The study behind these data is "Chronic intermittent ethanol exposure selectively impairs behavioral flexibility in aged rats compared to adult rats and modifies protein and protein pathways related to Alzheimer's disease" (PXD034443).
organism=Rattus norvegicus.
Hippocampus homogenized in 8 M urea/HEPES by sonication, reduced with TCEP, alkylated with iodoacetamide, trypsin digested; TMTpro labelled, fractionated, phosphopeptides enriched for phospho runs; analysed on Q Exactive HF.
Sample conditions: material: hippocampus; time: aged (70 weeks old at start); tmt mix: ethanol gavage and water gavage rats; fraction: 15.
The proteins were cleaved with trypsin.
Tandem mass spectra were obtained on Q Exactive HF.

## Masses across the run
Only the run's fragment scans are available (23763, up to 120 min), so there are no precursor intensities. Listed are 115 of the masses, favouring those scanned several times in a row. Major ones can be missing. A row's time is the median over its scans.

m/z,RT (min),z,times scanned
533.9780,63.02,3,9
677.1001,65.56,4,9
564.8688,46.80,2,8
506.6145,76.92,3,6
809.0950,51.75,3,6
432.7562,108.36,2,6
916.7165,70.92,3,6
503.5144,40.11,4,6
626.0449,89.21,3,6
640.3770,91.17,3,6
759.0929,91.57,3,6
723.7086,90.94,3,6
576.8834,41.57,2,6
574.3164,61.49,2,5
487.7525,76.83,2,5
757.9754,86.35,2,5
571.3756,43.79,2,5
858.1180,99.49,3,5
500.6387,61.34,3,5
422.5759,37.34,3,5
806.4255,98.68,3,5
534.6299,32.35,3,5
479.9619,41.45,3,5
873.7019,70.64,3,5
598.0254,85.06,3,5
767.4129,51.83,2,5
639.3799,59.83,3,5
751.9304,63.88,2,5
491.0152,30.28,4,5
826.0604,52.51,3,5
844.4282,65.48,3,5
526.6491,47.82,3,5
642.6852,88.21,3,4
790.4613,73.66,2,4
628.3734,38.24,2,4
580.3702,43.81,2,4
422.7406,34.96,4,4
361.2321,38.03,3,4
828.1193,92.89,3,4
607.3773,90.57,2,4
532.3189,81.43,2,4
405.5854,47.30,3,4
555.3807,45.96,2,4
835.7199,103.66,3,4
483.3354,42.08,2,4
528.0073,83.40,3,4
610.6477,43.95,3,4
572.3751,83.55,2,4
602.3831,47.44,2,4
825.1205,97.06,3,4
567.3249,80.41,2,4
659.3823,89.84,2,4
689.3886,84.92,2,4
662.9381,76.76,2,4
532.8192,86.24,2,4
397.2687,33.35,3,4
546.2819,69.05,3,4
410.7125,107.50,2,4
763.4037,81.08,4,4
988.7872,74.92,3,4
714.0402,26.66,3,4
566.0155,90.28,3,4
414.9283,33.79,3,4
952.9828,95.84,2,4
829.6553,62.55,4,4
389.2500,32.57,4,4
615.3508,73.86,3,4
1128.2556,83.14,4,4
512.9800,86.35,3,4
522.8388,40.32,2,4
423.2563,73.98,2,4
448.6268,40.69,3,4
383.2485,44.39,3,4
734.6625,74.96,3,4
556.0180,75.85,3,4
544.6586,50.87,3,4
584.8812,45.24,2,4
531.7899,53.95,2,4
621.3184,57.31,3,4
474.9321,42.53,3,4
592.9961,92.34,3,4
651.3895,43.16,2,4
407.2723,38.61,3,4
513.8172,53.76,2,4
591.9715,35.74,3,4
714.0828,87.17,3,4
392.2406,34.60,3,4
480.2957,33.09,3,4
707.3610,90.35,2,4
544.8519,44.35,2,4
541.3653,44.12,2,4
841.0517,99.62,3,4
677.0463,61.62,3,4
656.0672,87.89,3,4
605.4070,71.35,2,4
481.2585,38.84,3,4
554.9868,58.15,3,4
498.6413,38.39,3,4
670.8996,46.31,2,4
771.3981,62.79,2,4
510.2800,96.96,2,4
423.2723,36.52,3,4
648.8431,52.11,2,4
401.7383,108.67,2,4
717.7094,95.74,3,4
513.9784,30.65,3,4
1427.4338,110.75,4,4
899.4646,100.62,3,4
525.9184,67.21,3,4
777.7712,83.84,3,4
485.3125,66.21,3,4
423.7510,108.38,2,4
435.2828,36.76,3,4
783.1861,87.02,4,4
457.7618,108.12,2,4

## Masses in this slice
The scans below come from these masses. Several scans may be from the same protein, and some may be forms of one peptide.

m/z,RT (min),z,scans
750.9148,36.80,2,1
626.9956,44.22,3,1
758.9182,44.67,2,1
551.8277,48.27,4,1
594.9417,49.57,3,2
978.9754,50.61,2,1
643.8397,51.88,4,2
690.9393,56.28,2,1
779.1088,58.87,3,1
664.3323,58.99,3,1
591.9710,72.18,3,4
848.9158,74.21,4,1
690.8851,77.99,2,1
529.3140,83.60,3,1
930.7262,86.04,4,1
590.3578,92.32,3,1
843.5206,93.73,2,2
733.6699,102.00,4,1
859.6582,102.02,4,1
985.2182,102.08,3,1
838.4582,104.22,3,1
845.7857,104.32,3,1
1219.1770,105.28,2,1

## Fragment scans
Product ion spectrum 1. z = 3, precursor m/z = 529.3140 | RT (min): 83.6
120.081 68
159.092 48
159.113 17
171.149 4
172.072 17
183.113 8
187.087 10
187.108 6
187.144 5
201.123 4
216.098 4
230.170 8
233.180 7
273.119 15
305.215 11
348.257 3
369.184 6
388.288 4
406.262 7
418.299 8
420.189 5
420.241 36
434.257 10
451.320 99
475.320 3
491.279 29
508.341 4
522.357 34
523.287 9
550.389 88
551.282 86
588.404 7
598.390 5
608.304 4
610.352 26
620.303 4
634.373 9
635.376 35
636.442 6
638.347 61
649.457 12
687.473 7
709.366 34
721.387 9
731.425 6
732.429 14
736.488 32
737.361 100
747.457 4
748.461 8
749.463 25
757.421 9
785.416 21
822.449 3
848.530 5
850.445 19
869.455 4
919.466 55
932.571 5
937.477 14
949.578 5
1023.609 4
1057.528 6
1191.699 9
Peaks accounted for:
- immonium W, 159.092
- SV-CO internal, 159.113
- LS-H2O internal, 183.113
- SV internal, 187.108
- LS internal, 201.123
- tag ion, 305.215
- b1, 420.241
- y1, 451.320
- a2, 523.287
- y2, 550.389
- b2, 551.282
- y3, 649.457
- a3, 709.366
- y4, 736.488
- b3, 737.361
- a4, 822.449
- b4, 850.445
- b5-H2O, 919.466
- b5, 937.477
Ranked matches:
* (+304.21)-DMWLSVVK(+304.21), 0.99

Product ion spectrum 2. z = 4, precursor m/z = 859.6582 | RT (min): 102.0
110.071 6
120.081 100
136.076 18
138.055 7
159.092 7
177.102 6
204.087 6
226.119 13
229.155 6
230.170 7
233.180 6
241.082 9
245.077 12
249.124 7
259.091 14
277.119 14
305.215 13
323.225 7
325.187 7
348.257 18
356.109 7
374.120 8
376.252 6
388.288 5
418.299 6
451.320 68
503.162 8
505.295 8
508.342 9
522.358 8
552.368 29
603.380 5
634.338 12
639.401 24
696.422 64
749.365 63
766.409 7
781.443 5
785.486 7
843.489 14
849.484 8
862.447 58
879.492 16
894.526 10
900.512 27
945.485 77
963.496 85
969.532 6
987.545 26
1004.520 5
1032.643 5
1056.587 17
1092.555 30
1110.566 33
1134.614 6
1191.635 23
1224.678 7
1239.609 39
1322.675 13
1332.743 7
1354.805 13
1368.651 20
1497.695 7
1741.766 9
Peaks accounted for:
- immonium F, 120.081
- EE-H2O internal, 241.082
- ED internal, 245.077
- TF internal, 249.124
- EE internal, 259.091
- FE internal, 277.119
- tag ion, 305.215
- a1, 348.257
- EED-H2O internal, 356.109
- EED internal, 374.120
- b1, 376.252
- y1, 451.320
- EEED internal, 503.162
- b2, 505.295
- y2, 552.368
- b3, 634.338
- y3, 639.401
- y4, 696.422
- b4, 749.365
- y5, 843.489
- b5, 862.447
- y6, 900.512
- b6-H2O, 945.485
- b6, 963.496
- y7-H2O, 969.532
- y7, 987.545
- b7-H2O, 1092.555
- b7, 1110.566
- y8, 1134.614
- y9, 1191.635
- b8, 1239.609
- y10, 1322.675
- b9, 1368.651
- b10, 1497.695
- b12, 1741.766
Ranked matches:
* (+304.21)-AEEDLTFEEEDEMAAVMGFSGFGSTK(+304.21), 0.99

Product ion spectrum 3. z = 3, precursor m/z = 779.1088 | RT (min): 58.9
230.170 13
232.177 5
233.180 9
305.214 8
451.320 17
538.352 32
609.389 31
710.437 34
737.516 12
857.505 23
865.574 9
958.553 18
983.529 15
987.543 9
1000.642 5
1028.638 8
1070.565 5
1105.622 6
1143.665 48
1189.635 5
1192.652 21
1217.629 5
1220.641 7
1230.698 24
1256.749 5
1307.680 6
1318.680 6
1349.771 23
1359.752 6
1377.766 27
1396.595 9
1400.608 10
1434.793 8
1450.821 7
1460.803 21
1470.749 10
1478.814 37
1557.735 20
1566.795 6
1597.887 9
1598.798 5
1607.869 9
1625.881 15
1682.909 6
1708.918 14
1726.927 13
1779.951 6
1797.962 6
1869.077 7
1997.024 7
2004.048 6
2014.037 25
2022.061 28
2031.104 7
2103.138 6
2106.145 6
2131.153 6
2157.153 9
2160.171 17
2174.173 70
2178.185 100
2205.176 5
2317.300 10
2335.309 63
Peaks accounted for:
- tag ion, 305.214
- y1, 451.320
- y2, 538.352
- y3, 609.389
- y4, 710.437
- b1, 737.516
- y5, 857.505
- b2, 865.574
- y6, 958.553
- a3, 1000.642
- b3, 1028.638
- y7, 1105.622
- b4, 1143.665
- y8, 1192.652
- b5, 1230.698
- y9, 1307.680
- a6, 1349.771
- b6-H2O, 1359.752
- b6, 1377.766
- a7, 1450.821
- b7-H2O, 1460.803
- y10, 1470.749
- b7, 1478.814
- a8, 1597.887
- y11, 1598.798
- b8-H2O, 1607.869
- b8, 1625.881
- b9-H2O, 1708.918
- b9, 1726.927
- b10-H2O, 1779.951
- b10, 1797.962
- prec, 2335.309
Ranked matches:
* (+304.21)-K(+304.21)QYDSFTFTASK(+304.21), 0.99

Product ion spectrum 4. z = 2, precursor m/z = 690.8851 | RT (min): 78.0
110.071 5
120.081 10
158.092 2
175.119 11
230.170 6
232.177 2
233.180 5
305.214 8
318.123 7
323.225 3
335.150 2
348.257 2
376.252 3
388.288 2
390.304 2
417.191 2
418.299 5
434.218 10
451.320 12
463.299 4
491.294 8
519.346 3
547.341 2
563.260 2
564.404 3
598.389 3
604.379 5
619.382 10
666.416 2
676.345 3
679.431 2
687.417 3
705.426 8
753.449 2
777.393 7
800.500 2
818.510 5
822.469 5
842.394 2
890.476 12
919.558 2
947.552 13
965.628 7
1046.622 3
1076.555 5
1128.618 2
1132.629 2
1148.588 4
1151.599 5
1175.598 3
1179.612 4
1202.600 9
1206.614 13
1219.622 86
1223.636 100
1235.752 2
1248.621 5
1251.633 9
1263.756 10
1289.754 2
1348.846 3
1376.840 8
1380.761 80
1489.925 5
Peaks accounted for:
- y1-NH3, 158.092
- y1, 175.119
- tag ion, 305.214
- y2-NH3, 318.123
- y2, 335.150
- y3-NH3, 417.191
- y3, 434.218
- a1, 463.299
- b1, 491.294
- y4, 563.260
- b2, 604.379
- y5, 676.345
- b3-H2O, 687.417
- b3, 705.426
- y6, 777.393
- b4-H2O, 800.500
- b4, 818.510
- y7, 890.476
- a5, 919.558
- b5, 947.552
- b6, 1046.622
- prec, 1380.761
Ranked matches:
* (+304.21)-WLTLEVC(+57.02)R, 0.99

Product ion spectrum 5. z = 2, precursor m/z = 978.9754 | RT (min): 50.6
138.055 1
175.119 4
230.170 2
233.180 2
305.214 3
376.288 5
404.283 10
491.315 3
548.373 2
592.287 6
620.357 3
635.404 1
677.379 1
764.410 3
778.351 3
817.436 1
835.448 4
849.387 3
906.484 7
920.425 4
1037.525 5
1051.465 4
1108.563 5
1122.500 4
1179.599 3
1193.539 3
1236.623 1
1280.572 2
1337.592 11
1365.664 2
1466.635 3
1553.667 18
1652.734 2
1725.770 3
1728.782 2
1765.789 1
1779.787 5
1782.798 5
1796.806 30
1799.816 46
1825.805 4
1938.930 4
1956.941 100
Peaks accounted for:
- y1, 175.119
- tag ion, 305.214
- a1, 376.288
- b1, 404.283
- b2, 491.315
- y5, 592.287
- b3, 620.357
- b4, 677.379
- b5, 764.410
- y7, 778.351
- b6-H2O, 817.436
- b6, 835.448
- y8, 849.387
- b7, 906.484
- y9, 920.425
- b8, 1037.525
- y10, 1051.465
- b9, 1108.563
- y11, 1122.500
- b10, 1179.599
- y12, 1193.539
- b11, 1236.623
- y13, 1280.572
- y14, 1337.592
- b12, 1365.664
- y15, 1466.635
- y16, 1553.667
- b16-NH3, 1765.789
- prec, 1956.941
Ranked matches:
* (+304.21)-VSEGSAAMAAGESMAQR, 0.99

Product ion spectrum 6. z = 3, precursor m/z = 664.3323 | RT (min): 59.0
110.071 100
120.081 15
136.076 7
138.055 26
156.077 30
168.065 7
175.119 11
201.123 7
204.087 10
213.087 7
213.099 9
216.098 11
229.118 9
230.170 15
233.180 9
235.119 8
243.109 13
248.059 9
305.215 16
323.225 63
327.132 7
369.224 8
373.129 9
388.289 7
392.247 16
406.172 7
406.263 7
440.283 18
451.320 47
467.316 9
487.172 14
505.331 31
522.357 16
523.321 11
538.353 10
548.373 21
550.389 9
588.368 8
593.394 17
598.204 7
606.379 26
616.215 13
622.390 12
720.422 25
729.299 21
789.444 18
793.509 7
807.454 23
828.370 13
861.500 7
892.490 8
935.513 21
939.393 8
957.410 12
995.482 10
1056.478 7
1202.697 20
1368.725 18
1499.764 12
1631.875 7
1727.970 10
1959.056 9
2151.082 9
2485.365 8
Peaks accounted for:
- immonium H, 110.071
- y1, 156.077
- VE-CO internal, 201.123
- y2, 213.099
- TN internal, 216.098
- VE internal, 229.118
- tag ion, 305.215
- y3, 373.129
- b1, 392.247
- y7-NH3^2, 406.172
- y4, 487.172
- b2, 505.331
- b3-H2O, 588.368
- y5-H2O, 598.204
- b3, 606.379
- y5, 616.215
- b4, 720.422
- y6, 729.299
- b5-H2O, 789.444
- b5, 807.454
- y7, 828.370
- b6, 935.513
- y8-H2O, 939.393
- y8, 957.410
- y9, 1056.478
Ranked matches:
* (+304.21)-SITNSQVEVLENC(+57.02)GH, 0.99

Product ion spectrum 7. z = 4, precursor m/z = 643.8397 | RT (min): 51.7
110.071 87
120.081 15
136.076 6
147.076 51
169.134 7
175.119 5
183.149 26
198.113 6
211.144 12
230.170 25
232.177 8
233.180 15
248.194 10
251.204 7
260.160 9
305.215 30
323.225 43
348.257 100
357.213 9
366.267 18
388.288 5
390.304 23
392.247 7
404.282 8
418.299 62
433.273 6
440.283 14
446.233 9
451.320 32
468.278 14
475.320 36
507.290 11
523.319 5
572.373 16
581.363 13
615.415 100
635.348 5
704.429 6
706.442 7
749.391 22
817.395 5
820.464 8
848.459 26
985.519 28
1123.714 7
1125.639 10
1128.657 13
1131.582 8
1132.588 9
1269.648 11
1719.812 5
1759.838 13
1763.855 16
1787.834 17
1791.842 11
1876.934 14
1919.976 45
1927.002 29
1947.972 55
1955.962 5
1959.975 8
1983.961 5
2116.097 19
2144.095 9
Peaks accounted for: none made
Ranked matches: no peptide assigned

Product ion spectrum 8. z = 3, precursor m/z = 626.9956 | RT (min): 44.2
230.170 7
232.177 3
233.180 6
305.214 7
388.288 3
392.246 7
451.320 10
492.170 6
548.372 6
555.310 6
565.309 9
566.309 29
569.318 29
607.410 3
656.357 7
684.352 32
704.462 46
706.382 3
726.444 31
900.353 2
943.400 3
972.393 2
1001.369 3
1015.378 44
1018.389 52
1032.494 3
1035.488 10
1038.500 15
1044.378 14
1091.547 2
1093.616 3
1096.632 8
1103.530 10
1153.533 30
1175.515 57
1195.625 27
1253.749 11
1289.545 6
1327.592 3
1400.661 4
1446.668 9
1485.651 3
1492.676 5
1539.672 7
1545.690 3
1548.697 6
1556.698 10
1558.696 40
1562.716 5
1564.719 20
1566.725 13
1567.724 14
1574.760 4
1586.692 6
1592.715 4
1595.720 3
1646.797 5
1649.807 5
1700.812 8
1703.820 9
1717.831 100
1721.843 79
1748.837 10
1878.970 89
Peaks accounted for:
- tag ion, 305.214
- b1, 392.246
- y1, 451.320
- PQED(+21.98) internal, 492.170
- b2, 555.310
- y3, 607.410
- a3, 656.357
- b3, 684.352
- y4, 704.462
- b6, 1038.500
- b7, 1175.515
- y8, 1195.625
- prec, 1878.970
Ranked matches:
* (+304.21)-SYEPQEDPGVK(+304.21) with a sodium ion in place of a proton (+21.982 Da) (unlocalised), 0.90

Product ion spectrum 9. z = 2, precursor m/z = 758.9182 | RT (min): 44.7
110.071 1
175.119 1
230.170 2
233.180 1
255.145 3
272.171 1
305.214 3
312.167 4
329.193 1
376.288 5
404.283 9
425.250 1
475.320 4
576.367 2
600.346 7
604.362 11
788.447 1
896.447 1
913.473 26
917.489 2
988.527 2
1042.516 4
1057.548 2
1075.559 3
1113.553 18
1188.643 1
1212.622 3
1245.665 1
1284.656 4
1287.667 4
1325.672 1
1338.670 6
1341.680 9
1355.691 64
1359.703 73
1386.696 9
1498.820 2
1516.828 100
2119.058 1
Peaks accounted for:
- y1, 175.119
- y2-NH3, 255.145
- y2, 272.171
- tag ion, 305.214
- y3-NH3, 312.167
- y3, 329.193
- a1, 376.288
- b1, 404.283
- y4-NH3, 425.250
- b2, 475.320
- a3, 576.367
- y6, 600.346
- b3, 604.362
- b5, 788.447
- y9-NH3, 896.447
- y9, 913.473
- b6, 917.489
- b7, 988.527
- y10, 1042.516
- b8-H2O, 1057.548
- b8, 1075.559
- y11, 1113.553
- b9, 1188.643
- b10, 1245.665
- prec, 1516.828
Ranked matches:
* (+304.21)-VAEPSEASLGPR, 0.99

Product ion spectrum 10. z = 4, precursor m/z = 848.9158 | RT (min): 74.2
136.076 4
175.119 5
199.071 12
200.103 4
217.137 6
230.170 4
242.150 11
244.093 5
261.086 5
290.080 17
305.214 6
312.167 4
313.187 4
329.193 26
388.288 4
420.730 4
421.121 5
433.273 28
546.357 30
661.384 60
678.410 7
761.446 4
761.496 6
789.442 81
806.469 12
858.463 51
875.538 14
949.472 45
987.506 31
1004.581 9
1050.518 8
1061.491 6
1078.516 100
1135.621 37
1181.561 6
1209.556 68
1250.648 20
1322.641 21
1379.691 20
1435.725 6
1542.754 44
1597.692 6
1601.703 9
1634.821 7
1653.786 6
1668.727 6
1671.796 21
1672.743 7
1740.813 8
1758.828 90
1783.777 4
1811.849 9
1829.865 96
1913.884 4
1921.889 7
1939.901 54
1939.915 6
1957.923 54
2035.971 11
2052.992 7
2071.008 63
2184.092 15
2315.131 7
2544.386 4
Peaks accounted for:
- immonium Y, 136.076
- y1, 175.119
- QA internal, 200.103
- LQ internal, 242.150
- DQ internal, 244.093
- C(+57.02)E internal, 290.080
- tag ion, 305.214
- y3-NH3, 312.167
- LQA internal, 313.187
- y3, 329.193
- C(+57.02)EM internal, 421.121
- b1, 433.273
- b2, 546.357
- b3, 661.384
- a4, 761.446
- y4, 761.496
- b4, 789.442
- y5, 875.538
- b5, 949.472
- y6, 1004.581
- a6, 1050.518
- b6-NH3, 1061.491
- b6, 1078.516
- y7, 1135.621
- a7, 1181.561
- b7, 1209.556
- y8, 1250.648
- b8, 1322.641
- y9, 1379.691
- b9, 1435.725
- y10, 1542.754
- b11, 1634.821
- y11-H2O, 1653.786
- y11, 1671.796
- y12-H2O, 1740.813
- y12, 1758.828
- y13-H2O, 1811.849
- y13, 1829.865
- y14-H2O, 1939.915
- y14, 1957.923
- y15-H2O, 2052.992
- y15, 2071.008
- y16, 2184.092
- y17, 2315.131
Ranked matches:
* (+304.21)-QLDQC(+57.02)EMILQASEYEDMENK(+304.21)PGR, 0.99

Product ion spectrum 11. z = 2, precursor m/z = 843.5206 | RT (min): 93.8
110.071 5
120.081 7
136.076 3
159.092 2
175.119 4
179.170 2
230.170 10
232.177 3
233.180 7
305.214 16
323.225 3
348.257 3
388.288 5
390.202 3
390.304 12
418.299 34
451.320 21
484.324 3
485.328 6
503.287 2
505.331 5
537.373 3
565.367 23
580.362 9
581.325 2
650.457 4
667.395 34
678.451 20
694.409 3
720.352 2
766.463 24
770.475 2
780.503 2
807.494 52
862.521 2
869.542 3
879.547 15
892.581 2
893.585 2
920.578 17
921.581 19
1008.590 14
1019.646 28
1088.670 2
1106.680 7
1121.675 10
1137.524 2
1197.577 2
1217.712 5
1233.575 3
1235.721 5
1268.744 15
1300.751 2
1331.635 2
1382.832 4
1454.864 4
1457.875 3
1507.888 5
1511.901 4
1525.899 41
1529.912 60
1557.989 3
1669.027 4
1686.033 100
Peaks accounted for:
- immonium F, 120.081
- tag ion, 305.214
- FLE internal, 390.202
- a1, 390.304
- b1, 418.299
- y1, 451.320
- FLEI internal, 503.287
- a2, 537.373
- b2, 565.367
- y2, 580.362
- a3, 650.457
- y3, 667.395
- b3, 678.451
- y4, 766.463
- b4, 807.494
- y5-NH3, 862.521
- y5, 879.547
- a5, 892.581
- a5 isotope, 893.585
- b5, 920.578
- b5 isotope, 921.581
- y6, 1008.590
- b6, 1019.646
- b7-H2O, 1088.670
- b7, 1106.680
- y7, 1121.675
- b8-H2O, 1217.712
- b8, 1235.721
- y8, 1268.744
- prec, 1686.033
Ranked matches:
* (+304.21)-LFLEIVSEK(+304.21), 0.99
Likely also present: (+304.21)-EFLC(+57.02)LDDPPGPFDSLEESR (3+), giving y1 175.119, b2 581.325, b3 694.409, y6 720.352, b7 1197.577, y11 1233.575

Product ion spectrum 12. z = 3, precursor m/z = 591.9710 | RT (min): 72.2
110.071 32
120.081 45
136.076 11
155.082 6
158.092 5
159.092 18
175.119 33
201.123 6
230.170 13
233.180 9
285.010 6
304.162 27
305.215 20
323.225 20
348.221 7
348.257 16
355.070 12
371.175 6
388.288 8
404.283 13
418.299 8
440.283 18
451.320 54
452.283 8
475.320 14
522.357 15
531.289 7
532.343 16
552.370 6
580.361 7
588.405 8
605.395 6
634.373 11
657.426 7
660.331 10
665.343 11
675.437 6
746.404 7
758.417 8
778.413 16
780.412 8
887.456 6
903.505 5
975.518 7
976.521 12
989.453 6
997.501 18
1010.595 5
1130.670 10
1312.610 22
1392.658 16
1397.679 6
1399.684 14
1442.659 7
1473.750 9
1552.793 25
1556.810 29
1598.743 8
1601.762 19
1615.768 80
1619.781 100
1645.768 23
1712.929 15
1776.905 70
Peaks accounted for: none made
Ranked matches: unassigned

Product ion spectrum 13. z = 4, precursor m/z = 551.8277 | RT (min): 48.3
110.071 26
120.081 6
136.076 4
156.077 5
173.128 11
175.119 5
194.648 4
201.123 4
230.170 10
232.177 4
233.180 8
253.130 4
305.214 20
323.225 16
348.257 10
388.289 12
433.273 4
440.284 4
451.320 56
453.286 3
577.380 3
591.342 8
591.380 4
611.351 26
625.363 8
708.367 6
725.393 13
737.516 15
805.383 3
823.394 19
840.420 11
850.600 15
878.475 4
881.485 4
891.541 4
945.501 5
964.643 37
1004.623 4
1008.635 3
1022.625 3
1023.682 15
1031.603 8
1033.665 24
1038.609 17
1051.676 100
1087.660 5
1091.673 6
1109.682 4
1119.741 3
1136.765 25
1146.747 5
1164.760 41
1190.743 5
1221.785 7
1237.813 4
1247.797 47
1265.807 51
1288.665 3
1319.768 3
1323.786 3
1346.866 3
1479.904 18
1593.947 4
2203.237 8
Peaks accounted for:
- SI-CO internal, 173.128
- SI internal, 201.123
- tag ion, 305.214
- y1, 451.320
- y2, 611.351
- y3-NH3, 708.367
- y3, 725.393
- b1, 737.516
- y4-NH3, 823.394
- y4, 840.420
- b2, 850.600
- b3, 964.643
- a4, 1023.682
- b4-H2O, 1033.665
- b4, 1051.676
- a5, 1136.765
- b5-H2O, 1146.747
- b5, 1164.760
- a6, 1237.813
- b6-H2O, 1247.797
- b6, 1265.807
- b7-H2O, 1346.866
- b8, 1479.904
- b9, 1593.947
Ranked matches:
* (+304.21)-K(+304.21)INSITVDNC(+57.02)K(+304.21), 0.99

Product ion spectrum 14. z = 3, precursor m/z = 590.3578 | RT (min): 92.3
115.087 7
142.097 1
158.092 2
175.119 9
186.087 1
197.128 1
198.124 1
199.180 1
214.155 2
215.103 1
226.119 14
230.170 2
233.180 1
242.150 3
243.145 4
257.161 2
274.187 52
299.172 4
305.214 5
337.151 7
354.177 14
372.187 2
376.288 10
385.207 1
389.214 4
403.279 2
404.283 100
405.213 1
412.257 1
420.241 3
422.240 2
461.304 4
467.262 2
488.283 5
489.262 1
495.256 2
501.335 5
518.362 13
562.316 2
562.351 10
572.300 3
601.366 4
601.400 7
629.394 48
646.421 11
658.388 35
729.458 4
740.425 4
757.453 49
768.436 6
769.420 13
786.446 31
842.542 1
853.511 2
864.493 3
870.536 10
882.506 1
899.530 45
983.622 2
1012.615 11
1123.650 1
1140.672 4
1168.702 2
Peaks accounted for:
- y1-NH3, 158.092
- y1, 175.119
- QG internal, 186.087
- PQ-CO internal, 198.124
- QI-CO internal, 214.155
- VD internal, 215.103
- PQ internal, 226.119
- QI internal, 242.150
- y2-NH3, 257.161
- y2, 274.187
- LQG internal, 299.172
- tag ion, 305.214
- PQQ internal, 354.177
- y3-NH3, 372.187
- a1, 376.288
- GLVD internal, 385.207
- y3, 389.214
- b1, 404.283
- ILQG internal, 412.257
- PQQI internal, 467.262
- y4, 488.283
- b2, 501.335
- y5, 601.366
- a3, 601.400
- b3, 629.394
- y6, 658.388
- a4, 729.458
- b4-NH3, 740.425
- b4, 757.453
- y7-H2O, 768.436
- y7-NH3, 769.420
- y7, 786.446
- a5, 842.542
- b5-NH3, 853.511
- b5, 870.536
- y8-NH3, 882.506
- y8, 899.530
- b6, 983.622
- y9, 1012.615
- y10-NH3, 1123.650
- y10, 1140.672
- b8, 1168.702
Ranked matches:
* (+304.21)-VPQQILQGLVDVR, 0.99

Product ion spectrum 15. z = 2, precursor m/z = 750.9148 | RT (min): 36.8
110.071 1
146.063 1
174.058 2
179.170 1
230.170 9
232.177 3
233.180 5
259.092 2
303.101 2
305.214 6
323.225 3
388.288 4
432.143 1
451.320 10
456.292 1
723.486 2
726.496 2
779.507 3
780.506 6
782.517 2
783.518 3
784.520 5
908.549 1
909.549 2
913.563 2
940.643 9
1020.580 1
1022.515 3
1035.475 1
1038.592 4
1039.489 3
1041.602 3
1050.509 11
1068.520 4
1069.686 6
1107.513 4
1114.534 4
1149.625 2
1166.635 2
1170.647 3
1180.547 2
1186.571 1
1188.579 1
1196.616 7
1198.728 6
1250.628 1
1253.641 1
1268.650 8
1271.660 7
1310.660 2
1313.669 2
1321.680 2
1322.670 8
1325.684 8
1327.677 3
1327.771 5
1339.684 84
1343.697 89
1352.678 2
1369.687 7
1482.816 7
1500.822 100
Peaks accounted for:
- a1, 146.063
- b1, 174.058
- b2, 303.101
- tag ion, 305.214
- b3, 432.143
- y1, 451.320
- y3, 940.643
- a6, 1022.515
- b6, 1050.509
- y4, 1069.686
- y5, 1198.728
- y6, 1327.771
- prec, 1500.822
Ranked matches:
* (+42.01)-MEEEGK(+304.21)K(+304.21), 0.90

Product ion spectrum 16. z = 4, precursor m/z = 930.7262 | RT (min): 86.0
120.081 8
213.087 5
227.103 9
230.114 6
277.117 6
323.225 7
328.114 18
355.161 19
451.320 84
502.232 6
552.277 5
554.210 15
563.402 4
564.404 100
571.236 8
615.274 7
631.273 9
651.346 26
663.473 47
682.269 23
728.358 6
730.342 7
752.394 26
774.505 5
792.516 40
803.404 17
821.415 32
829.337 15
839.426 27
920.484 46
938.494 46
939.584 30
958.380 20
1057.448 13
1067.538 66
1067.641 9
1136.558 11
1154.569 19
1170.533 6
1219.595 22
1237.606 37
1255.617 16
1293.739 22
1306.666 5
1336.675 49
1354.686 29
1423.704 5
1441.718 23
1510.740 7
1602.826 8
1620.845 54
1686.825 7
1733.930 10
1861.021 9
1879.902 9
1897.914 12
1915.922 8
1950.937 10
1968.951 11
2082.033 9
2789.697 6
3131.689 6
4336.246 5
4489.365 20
Peaks accounted for:
- immonium F, 120.081
- PD internal, 213.087
- PE internal, 227.103
- TQ internal, 230.114
- FE internal, 277.117
- PDD internal, 328.114
- PEQ internal, 355.161
- y1, 451.320
- PEQF internal, 502.232
- b2, 552.277
- PDDPE internal, 554.210
- y2, 564.404
- PEQFE internal, 631.273
- b3, 651.346
- y3, 663.473
- PDDPEQ internal, 682.269
- PEQFEV internal, 730.342
- b4, 752.394
- y4-H2O, 774.505
- y4, 792.516
- b5-H2O, 821.415
- b5, 839.426
- b6-H2O, 920.484
- b6, 938.494
- y5, 939.584
- b7, 1067.538
- y6, 1067.641
- b8-H2O, 1136.558
- b8, 1154.569
- b9-H2O, 1237.606
- b9, 1255.617
- y8, 1293.739
- b10-H2O, 1336.675
- b10, 1354.686
- b11-H2O, 1423.704
- b11, 1441.718
- b12-H2O, 1510.740
- y11-H2O, 1602.826
- y11, 1620.845
- b14, 1686.825
- y12, 1733.930
- b16-H2O, 1897.914
- b16, 1915.922
- b17-H2O, 1968.951
- b18-H2O, 2082.033
Ranked matches:
* (+304.21)-C(+57.02)SVTSVESTVSSGTQTAIPDDPEQFEVIK(+304.21), 0.99

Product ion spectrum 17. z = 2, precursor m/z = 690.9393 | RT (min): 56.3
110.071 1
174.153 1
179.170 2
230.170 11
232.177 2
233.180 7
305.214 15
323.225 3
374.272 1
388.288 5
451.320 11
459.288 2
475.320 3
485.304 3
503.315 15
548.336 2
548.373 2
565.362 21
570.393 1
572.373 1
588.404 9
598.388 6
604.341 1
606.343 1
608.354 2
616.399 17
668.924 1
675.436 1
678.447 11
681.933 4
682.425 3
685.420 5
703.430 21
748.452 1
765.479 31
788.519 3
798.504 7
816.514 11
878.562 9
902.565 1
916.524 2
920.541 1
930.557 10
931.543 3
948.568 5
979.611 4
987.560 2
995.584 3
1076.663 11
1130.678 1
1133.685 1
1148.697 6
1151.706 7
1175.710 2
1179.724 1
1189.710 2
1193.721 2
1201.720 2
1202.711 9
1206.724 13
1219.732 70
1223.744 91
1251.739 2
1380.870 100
Peaks accounted for:
- tag ion, 305.214
- a1, 374.272
- y1, 451.320
- a2, 475.320
- b2-H2O, 485.304
- b2, 503.315
- y2-NH3, 548.336
- y2, 565.362
- a3, 588.404
- b3-H2O, 598.388
- b3, 616.399
- a4, 675.436
- y3, 678.447
- prec-H2O^2, 681.933
- prec-NH3^2, 682.425
- b4-H2O, 685.420
- b4, 703.430
- y4-NH3, 748.452
- y4, 765.479
- a5, 788.519
- b5-H2O, 798.504
- b5, 816.514
- y5, 878.562
- a6, 902.565
- b6, 930.557
- y6, 979.611
- prec, 1380.870
Ranked matches:
* (+304.21)-PTISINK(+304.21), 0.99

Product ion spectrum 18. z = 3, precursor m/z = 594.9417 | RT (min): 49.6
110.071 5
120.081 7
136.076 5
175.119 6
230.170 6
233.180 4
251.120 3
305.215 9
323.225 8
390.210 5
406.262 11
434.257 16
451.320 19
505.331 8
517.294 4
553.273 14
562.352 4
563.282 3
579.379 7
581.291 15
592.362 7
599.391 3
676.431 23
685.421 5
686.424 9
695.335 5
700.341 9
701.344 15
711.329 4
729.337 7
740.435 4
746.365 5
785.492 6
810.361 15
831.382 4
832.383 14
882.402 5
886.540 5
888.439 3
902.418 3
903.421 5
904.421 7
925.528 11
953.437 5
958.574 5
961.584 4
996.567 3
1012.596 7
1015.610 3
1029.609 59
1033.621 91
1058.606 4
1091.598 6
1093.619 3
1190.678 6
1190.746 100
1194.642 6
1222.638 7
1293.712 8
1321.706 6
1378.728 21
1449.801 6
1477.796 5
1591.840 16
Peaks accounted for:
- immonium F, 120.081
- immonium Y, 136.076
- y1, 175.119
- tag ion, 305.215
- y3, 390.210
- a1, 406.262
- b1, 434.257
- b2-CH4SO, 517.294
- y4, 553.273
- b2-H2O, 563.282
- b2, 581.291
- b3, 695.335
- y5, 700.341
- b4-CH4SO, 746.365
- b4, 810.361
- y6, 831.382
- b6-CH4SO, 888.439
- y7, 902.418
Ranked matches:
* (+304.21)-EM(+15.99)NDAAMFYTNR, 0.99

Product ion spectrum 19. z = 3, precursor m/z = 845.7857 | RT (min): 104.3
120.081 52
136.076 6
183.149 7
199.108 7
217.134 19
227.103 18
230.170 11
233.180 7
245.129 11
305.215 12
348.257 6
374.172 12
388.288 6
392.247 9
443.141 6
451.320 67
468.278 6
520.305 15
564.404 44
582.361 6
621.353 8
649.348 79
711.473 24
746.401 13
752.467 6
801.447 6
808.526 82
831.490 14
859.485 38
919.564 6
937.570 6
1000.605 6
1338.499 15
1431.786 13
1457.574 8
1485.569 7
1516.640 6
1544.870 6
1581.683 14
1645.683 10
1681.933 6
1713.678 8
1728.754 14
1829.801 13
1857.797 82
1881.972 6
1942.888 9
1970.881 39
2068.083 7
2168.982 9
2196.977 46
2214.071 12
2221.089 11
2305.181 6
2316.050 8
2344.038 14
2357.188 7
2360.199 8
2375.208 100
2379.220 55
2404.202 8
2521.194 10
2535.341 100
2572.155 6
Peaks accounted for: none made
Ranked matches: unidentified

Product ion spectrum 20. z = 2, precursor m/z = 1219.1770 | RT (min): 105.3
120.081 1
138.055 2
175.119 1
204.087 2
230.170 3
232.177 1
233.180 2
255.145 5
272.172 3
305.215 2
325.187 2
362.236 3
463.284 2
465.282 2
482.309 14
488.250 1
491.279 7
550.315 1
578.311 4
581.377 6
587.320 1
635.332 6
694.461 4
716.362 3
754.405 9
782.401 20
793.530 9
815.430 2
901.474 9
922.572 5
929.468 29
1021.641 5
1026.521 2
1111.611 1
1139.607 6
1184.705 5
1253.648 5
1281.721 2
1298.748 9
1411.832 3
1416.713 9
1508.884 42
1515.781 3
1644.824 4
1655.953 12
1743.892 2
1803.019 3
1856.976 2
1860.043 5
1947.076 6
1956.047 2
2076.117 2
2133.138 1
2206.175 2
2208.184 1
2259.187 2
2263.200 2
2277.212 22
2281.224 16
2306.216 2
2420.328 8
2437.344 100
Peaks accounted for:
- immonium F, 120.081
- y1, 175.119
- y2-NH3, 255.145
- y2, 272.172
- tag ion, 305.215
- PIN internal, 325.187
- b1, 362.236
- a2, 463.284
- y4-NH3, 465.282
- y4, 482.309
- PINY internal, 488.250
- b2, 491.279
- a3, 550.315
- b3, 578.311
- y5, 581.377
- PINYV internal, 587.320
- b4, 635.332
- y6, 694.461
- PINYVE internal, 716.362
- a5, 754.405
- b5, 782.401
- y7, 793.530
- a6, 901.474
- y8, 922.572
- b6, 929.468
- y9, 1021.641
- b7, 1026.521
- a8, 1111.611
- b8, 1139.607
- y10, 1184.705
- b9, 1253.648
- y11-NH3, 1281.721
- y11, 1298.748
- y12, 1411.832
- b10, 1416.713
- y13, 1508.884
- b11, 1515.781
- b12, 1644.824
- y14, 1655.953
- b13, 1743.892
- y15, 1803.019
- b14, 1856.976
- y16, 1860.043
- y17, 1947.076
- b15, 1956.047
- y18, 2076.117
- prec, 2437.344
Ranked matches:
* (+304.21)-GESGFFPINYVEVIVPLPR, 0.99

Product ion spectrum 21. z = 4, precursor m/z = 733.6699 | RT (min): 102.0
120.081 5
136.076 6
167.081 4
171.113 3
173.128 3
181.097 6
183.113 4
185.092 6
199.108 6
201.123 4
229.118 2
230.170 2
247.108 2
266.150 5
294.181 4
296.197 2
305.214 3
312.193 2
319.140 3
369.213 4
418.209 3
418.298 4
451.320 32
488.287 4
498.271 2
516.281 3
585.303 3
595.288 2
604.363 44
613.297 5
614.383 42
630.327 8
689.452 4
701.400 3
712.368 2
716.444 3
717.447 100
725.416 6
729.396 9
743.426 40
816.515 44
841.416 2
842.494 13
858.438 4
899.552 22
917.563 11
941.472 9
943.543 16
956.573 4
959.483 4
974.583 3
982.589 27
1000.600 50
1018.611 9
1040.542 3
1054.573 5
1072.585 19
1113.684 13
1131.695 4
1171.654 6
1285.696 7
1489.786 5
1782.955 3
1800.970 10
Peaks accounted for:
- immonium F, 120.081
- immonium Y, 136.076
- IG internal, 171.113
- VT-CO internal, 173.128
- PT-H2O internal, 181.097
- VT-H2O internal, 183.113
- PT internal, 199.108
- VT internal, 201.123
- VE internal, 229.118
- TIP-H2O internal, 294.181
- tag ion, 305.214
- TIP internal, 312.193
- GFN internal, 319.140
- PTIG internal, 369.213
- GFNV internal, 418.209
- b1, 418.298
- y1, 451.320
- PTIGF internal, 516.281
- b3, 604.363
- y2, 614.383
- PTIGFN internal, 630.327
- a4, 689.452
- b4, 717.447
- y3-H2O, 725.416
- y3, 743.426
- b5, 816.515
- y4, 842.494
- b6-H2O, 899.552
- b6, 917.563
- y5, 943.543
- b7-H2O, 1000.600
- b7, 1018.611
- y6-H2O, 1054.573
- y6, 1072.585
- b8-H2O, 1113.684
- b8, 1131.695
- y7, 1171.654
- y8, 1285.696
- y10, 1489.786
- y13-H2O, 1782.955
- y13, 1800.970
Ranked matches:
* (+304.21)-LGEIVTTIPTIGFNVETVEYK(+304.21), 0.99

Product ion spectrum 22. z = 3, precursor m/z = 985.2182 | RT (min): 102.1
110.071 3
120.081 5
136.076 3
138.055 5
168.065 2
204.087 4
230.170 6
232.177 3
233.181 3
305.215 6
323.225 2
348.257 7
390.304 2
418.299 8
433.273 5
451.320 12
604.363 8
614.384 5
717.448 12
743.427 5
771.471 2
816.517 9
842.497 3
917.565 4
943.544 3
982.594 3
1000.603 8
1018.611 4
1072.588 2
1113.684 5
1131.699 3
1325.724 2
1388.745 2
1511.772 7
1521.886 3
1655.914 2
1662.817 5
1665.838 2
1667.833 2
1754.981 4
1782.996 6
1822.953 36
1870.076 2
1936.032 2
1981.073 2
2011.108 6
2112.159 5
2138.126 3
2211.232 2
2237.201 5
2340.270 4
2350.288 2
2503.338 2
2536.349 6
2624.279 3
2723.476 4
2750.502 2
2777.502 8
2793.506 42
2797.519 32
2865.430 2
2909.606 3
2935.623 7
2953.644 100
Peaks accounted for: none made
Ranked matches: unidentified

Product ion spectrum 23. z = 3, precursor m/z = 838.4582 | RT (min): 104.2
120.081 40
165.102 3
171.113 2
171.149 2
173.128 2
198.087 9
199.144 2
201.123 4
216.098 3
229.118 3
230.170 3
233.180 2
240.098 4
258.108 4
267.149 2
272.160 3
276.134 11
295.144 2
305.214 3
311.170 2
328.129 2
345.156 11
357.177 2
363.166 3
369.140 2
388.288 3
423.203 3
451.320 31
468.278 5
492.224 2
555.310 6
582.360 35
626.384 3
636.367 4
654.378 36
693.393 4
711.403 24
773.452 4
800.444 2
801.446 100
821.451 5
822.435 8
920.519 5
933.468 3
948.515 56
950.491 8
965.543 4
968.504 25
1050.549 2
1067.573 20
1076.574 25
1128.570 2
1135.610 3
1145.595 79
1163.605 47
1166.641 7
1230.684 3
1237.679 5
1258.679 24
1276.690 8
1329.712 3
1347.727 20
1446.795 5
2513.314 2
Peaks accounted for:
- immonium F, 120.081
- AV internal, 171.113
- VV-CO internal, 171.149
- SL-CO internal, 173.128
- QS-H2O internal, 198.087
- VV internal, 199.144
- SL internal, 201.123
- QS internal, 216.098
- VE internal, 229.118
- EQ-H2O internal, 240.098
- EQ internal, 258.108
- FF-CO internal, 267.149
- SLA internal, 272.160
- FQ internal, 276.134
- FF internal, 295.144
- tag ion, 305.214
- FQS-H2O internal, 345.156
- VEQ internal, 357.177
- FQS internal, 363.166
- FFQ internal, 423.203
- y1, 451.320
- b1, 468.278
- b2, 555.310
- y2, 582.360
- a3, 626.384
- b3-H2O, 636.367
- b3, 654.378
- y3-H2O, 693.393
- y3, 711.403
- a4, 773.452
- b4, 801.446
- y4-H2O, 821.451
- y4-NH3, 822.435
- a5, 920.519
- b5, 948.515
- y5-H2O, 950.491
- y5, 968.504
- y6-NH3, 1050.549
- y6, 1067.573
- b6, 1076.574
- a7, 1135.610
- b7-H2O, 1145.595
- b7, 1163.605
- y7, 1166.641
- y8, 1237.679
- b8-H2O, 1258.679
- b8, 1276.690
- b9-H2O, 1329.712
- b9, 1347.727
- b10, 1446.795
Ranked matches:
* (+304.21)-YSVFFQSLAVVEQEMK(+304.21), 0.99

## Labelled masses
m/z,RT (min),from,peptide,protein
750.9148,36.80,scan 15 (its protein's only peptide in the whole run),(+42.01)-MEEEGK(+304.21)K(+304.21),Ccm2 (rests on one peptide)
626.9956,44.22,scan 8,(+304.21)-SYEPQEDPGVK(+304.21) + a sodium ion in place of a proton (+21.982 Da) (site open),Taldo1
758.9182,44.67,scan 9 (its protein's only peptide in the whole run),(+304.21)-VAEPSEASLGPR,Txndc15 (rests on one peptide)
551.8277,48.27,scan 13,(+304.21)-K(+304.21)INSITVDNC(+57.02)K(+304.21),Cap1
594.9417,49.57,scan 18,(+304.21)-EM(+15.99)NDAAMFYTNR,Cap1
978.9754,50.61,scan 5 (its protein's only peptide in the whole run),(+304.21)-VSEGSAAMAAGESMAQR,Rexo2 (rests on one peptide)
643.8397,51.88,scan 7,no label,-
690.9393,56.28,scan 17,(+304.21)-PTISINK(+304.21),Cap1 (or a close relative)
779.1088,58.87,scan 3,(+304.21)-K(+304.21)QYDSFTFTASK(+304.21),Tmed7
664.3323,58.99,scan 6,(+304.21)-SITNSQVEVLENC(+57.02)GH,Abhd6
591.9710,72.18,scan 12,no label,-
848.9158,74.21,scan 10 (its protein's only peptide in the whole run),(+304.21)-QLDQC(+57.02)EMILQASEYEDMENK(+304.21)PGR,Hddc2 (rests on one peptide)
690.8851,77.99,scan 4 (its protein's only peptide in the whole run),(+304.21)-WLTLEVC(+57.02)R,Mbnl1 (or a close relative) (rests on one peptide)
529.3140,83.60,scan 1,(+304.21)-DMWLSVVK(+304.21),Abhd6
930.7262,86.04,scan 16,(+304.21)-C(+57.02)SVTSVESTVSSGTQTAIPDDPEQFEVIK(+304.21),Arfgef2
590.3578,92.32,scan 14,(+304.21)-VPQQILQGLVDVR,Abhd6
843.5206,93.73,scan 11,(+304.21)-LFLEIVSEK(+304.21),Abhd6
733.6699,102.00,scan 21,(+304.21)-LGEIVTTIPTIGFNVETVEYK(+304.21),Arf1 (or a close relative)
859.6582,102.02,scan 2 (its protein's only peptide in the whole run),(+304.21)-AEEDLTFEEEDEMAAVMGFSGFGSTK(+304.21),Zmat2 (rests on one peptide)
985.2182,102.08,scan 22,no label,-
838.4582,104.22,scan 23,(+304.21)-YSVFFQSLAVVEQEMK(+304.21),Psmd6
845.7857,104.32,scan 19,no label,-
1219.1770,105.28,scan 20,(+304.21)-GESGFFPINYVEVIVPLPR,Sh3gl3

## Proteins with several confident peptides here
- Scans 1, 6, 11 and 14: 4 peptides of Monoacylglycerol lipase ABHD6 (Abhd6, Q5XI64). These scans cover residues 85-92, 224-236, 246-254 and 292-306 of its 337 residues.
- Scans 13, 17 and 18: 3 peptides of Adenylyl cyclase-associated protein 1 (Cap1, Q08163). These scans cover residues 155-166, 365-375 and 405-411 of its 474 residues. 1 of the peptides could also come from a close relative.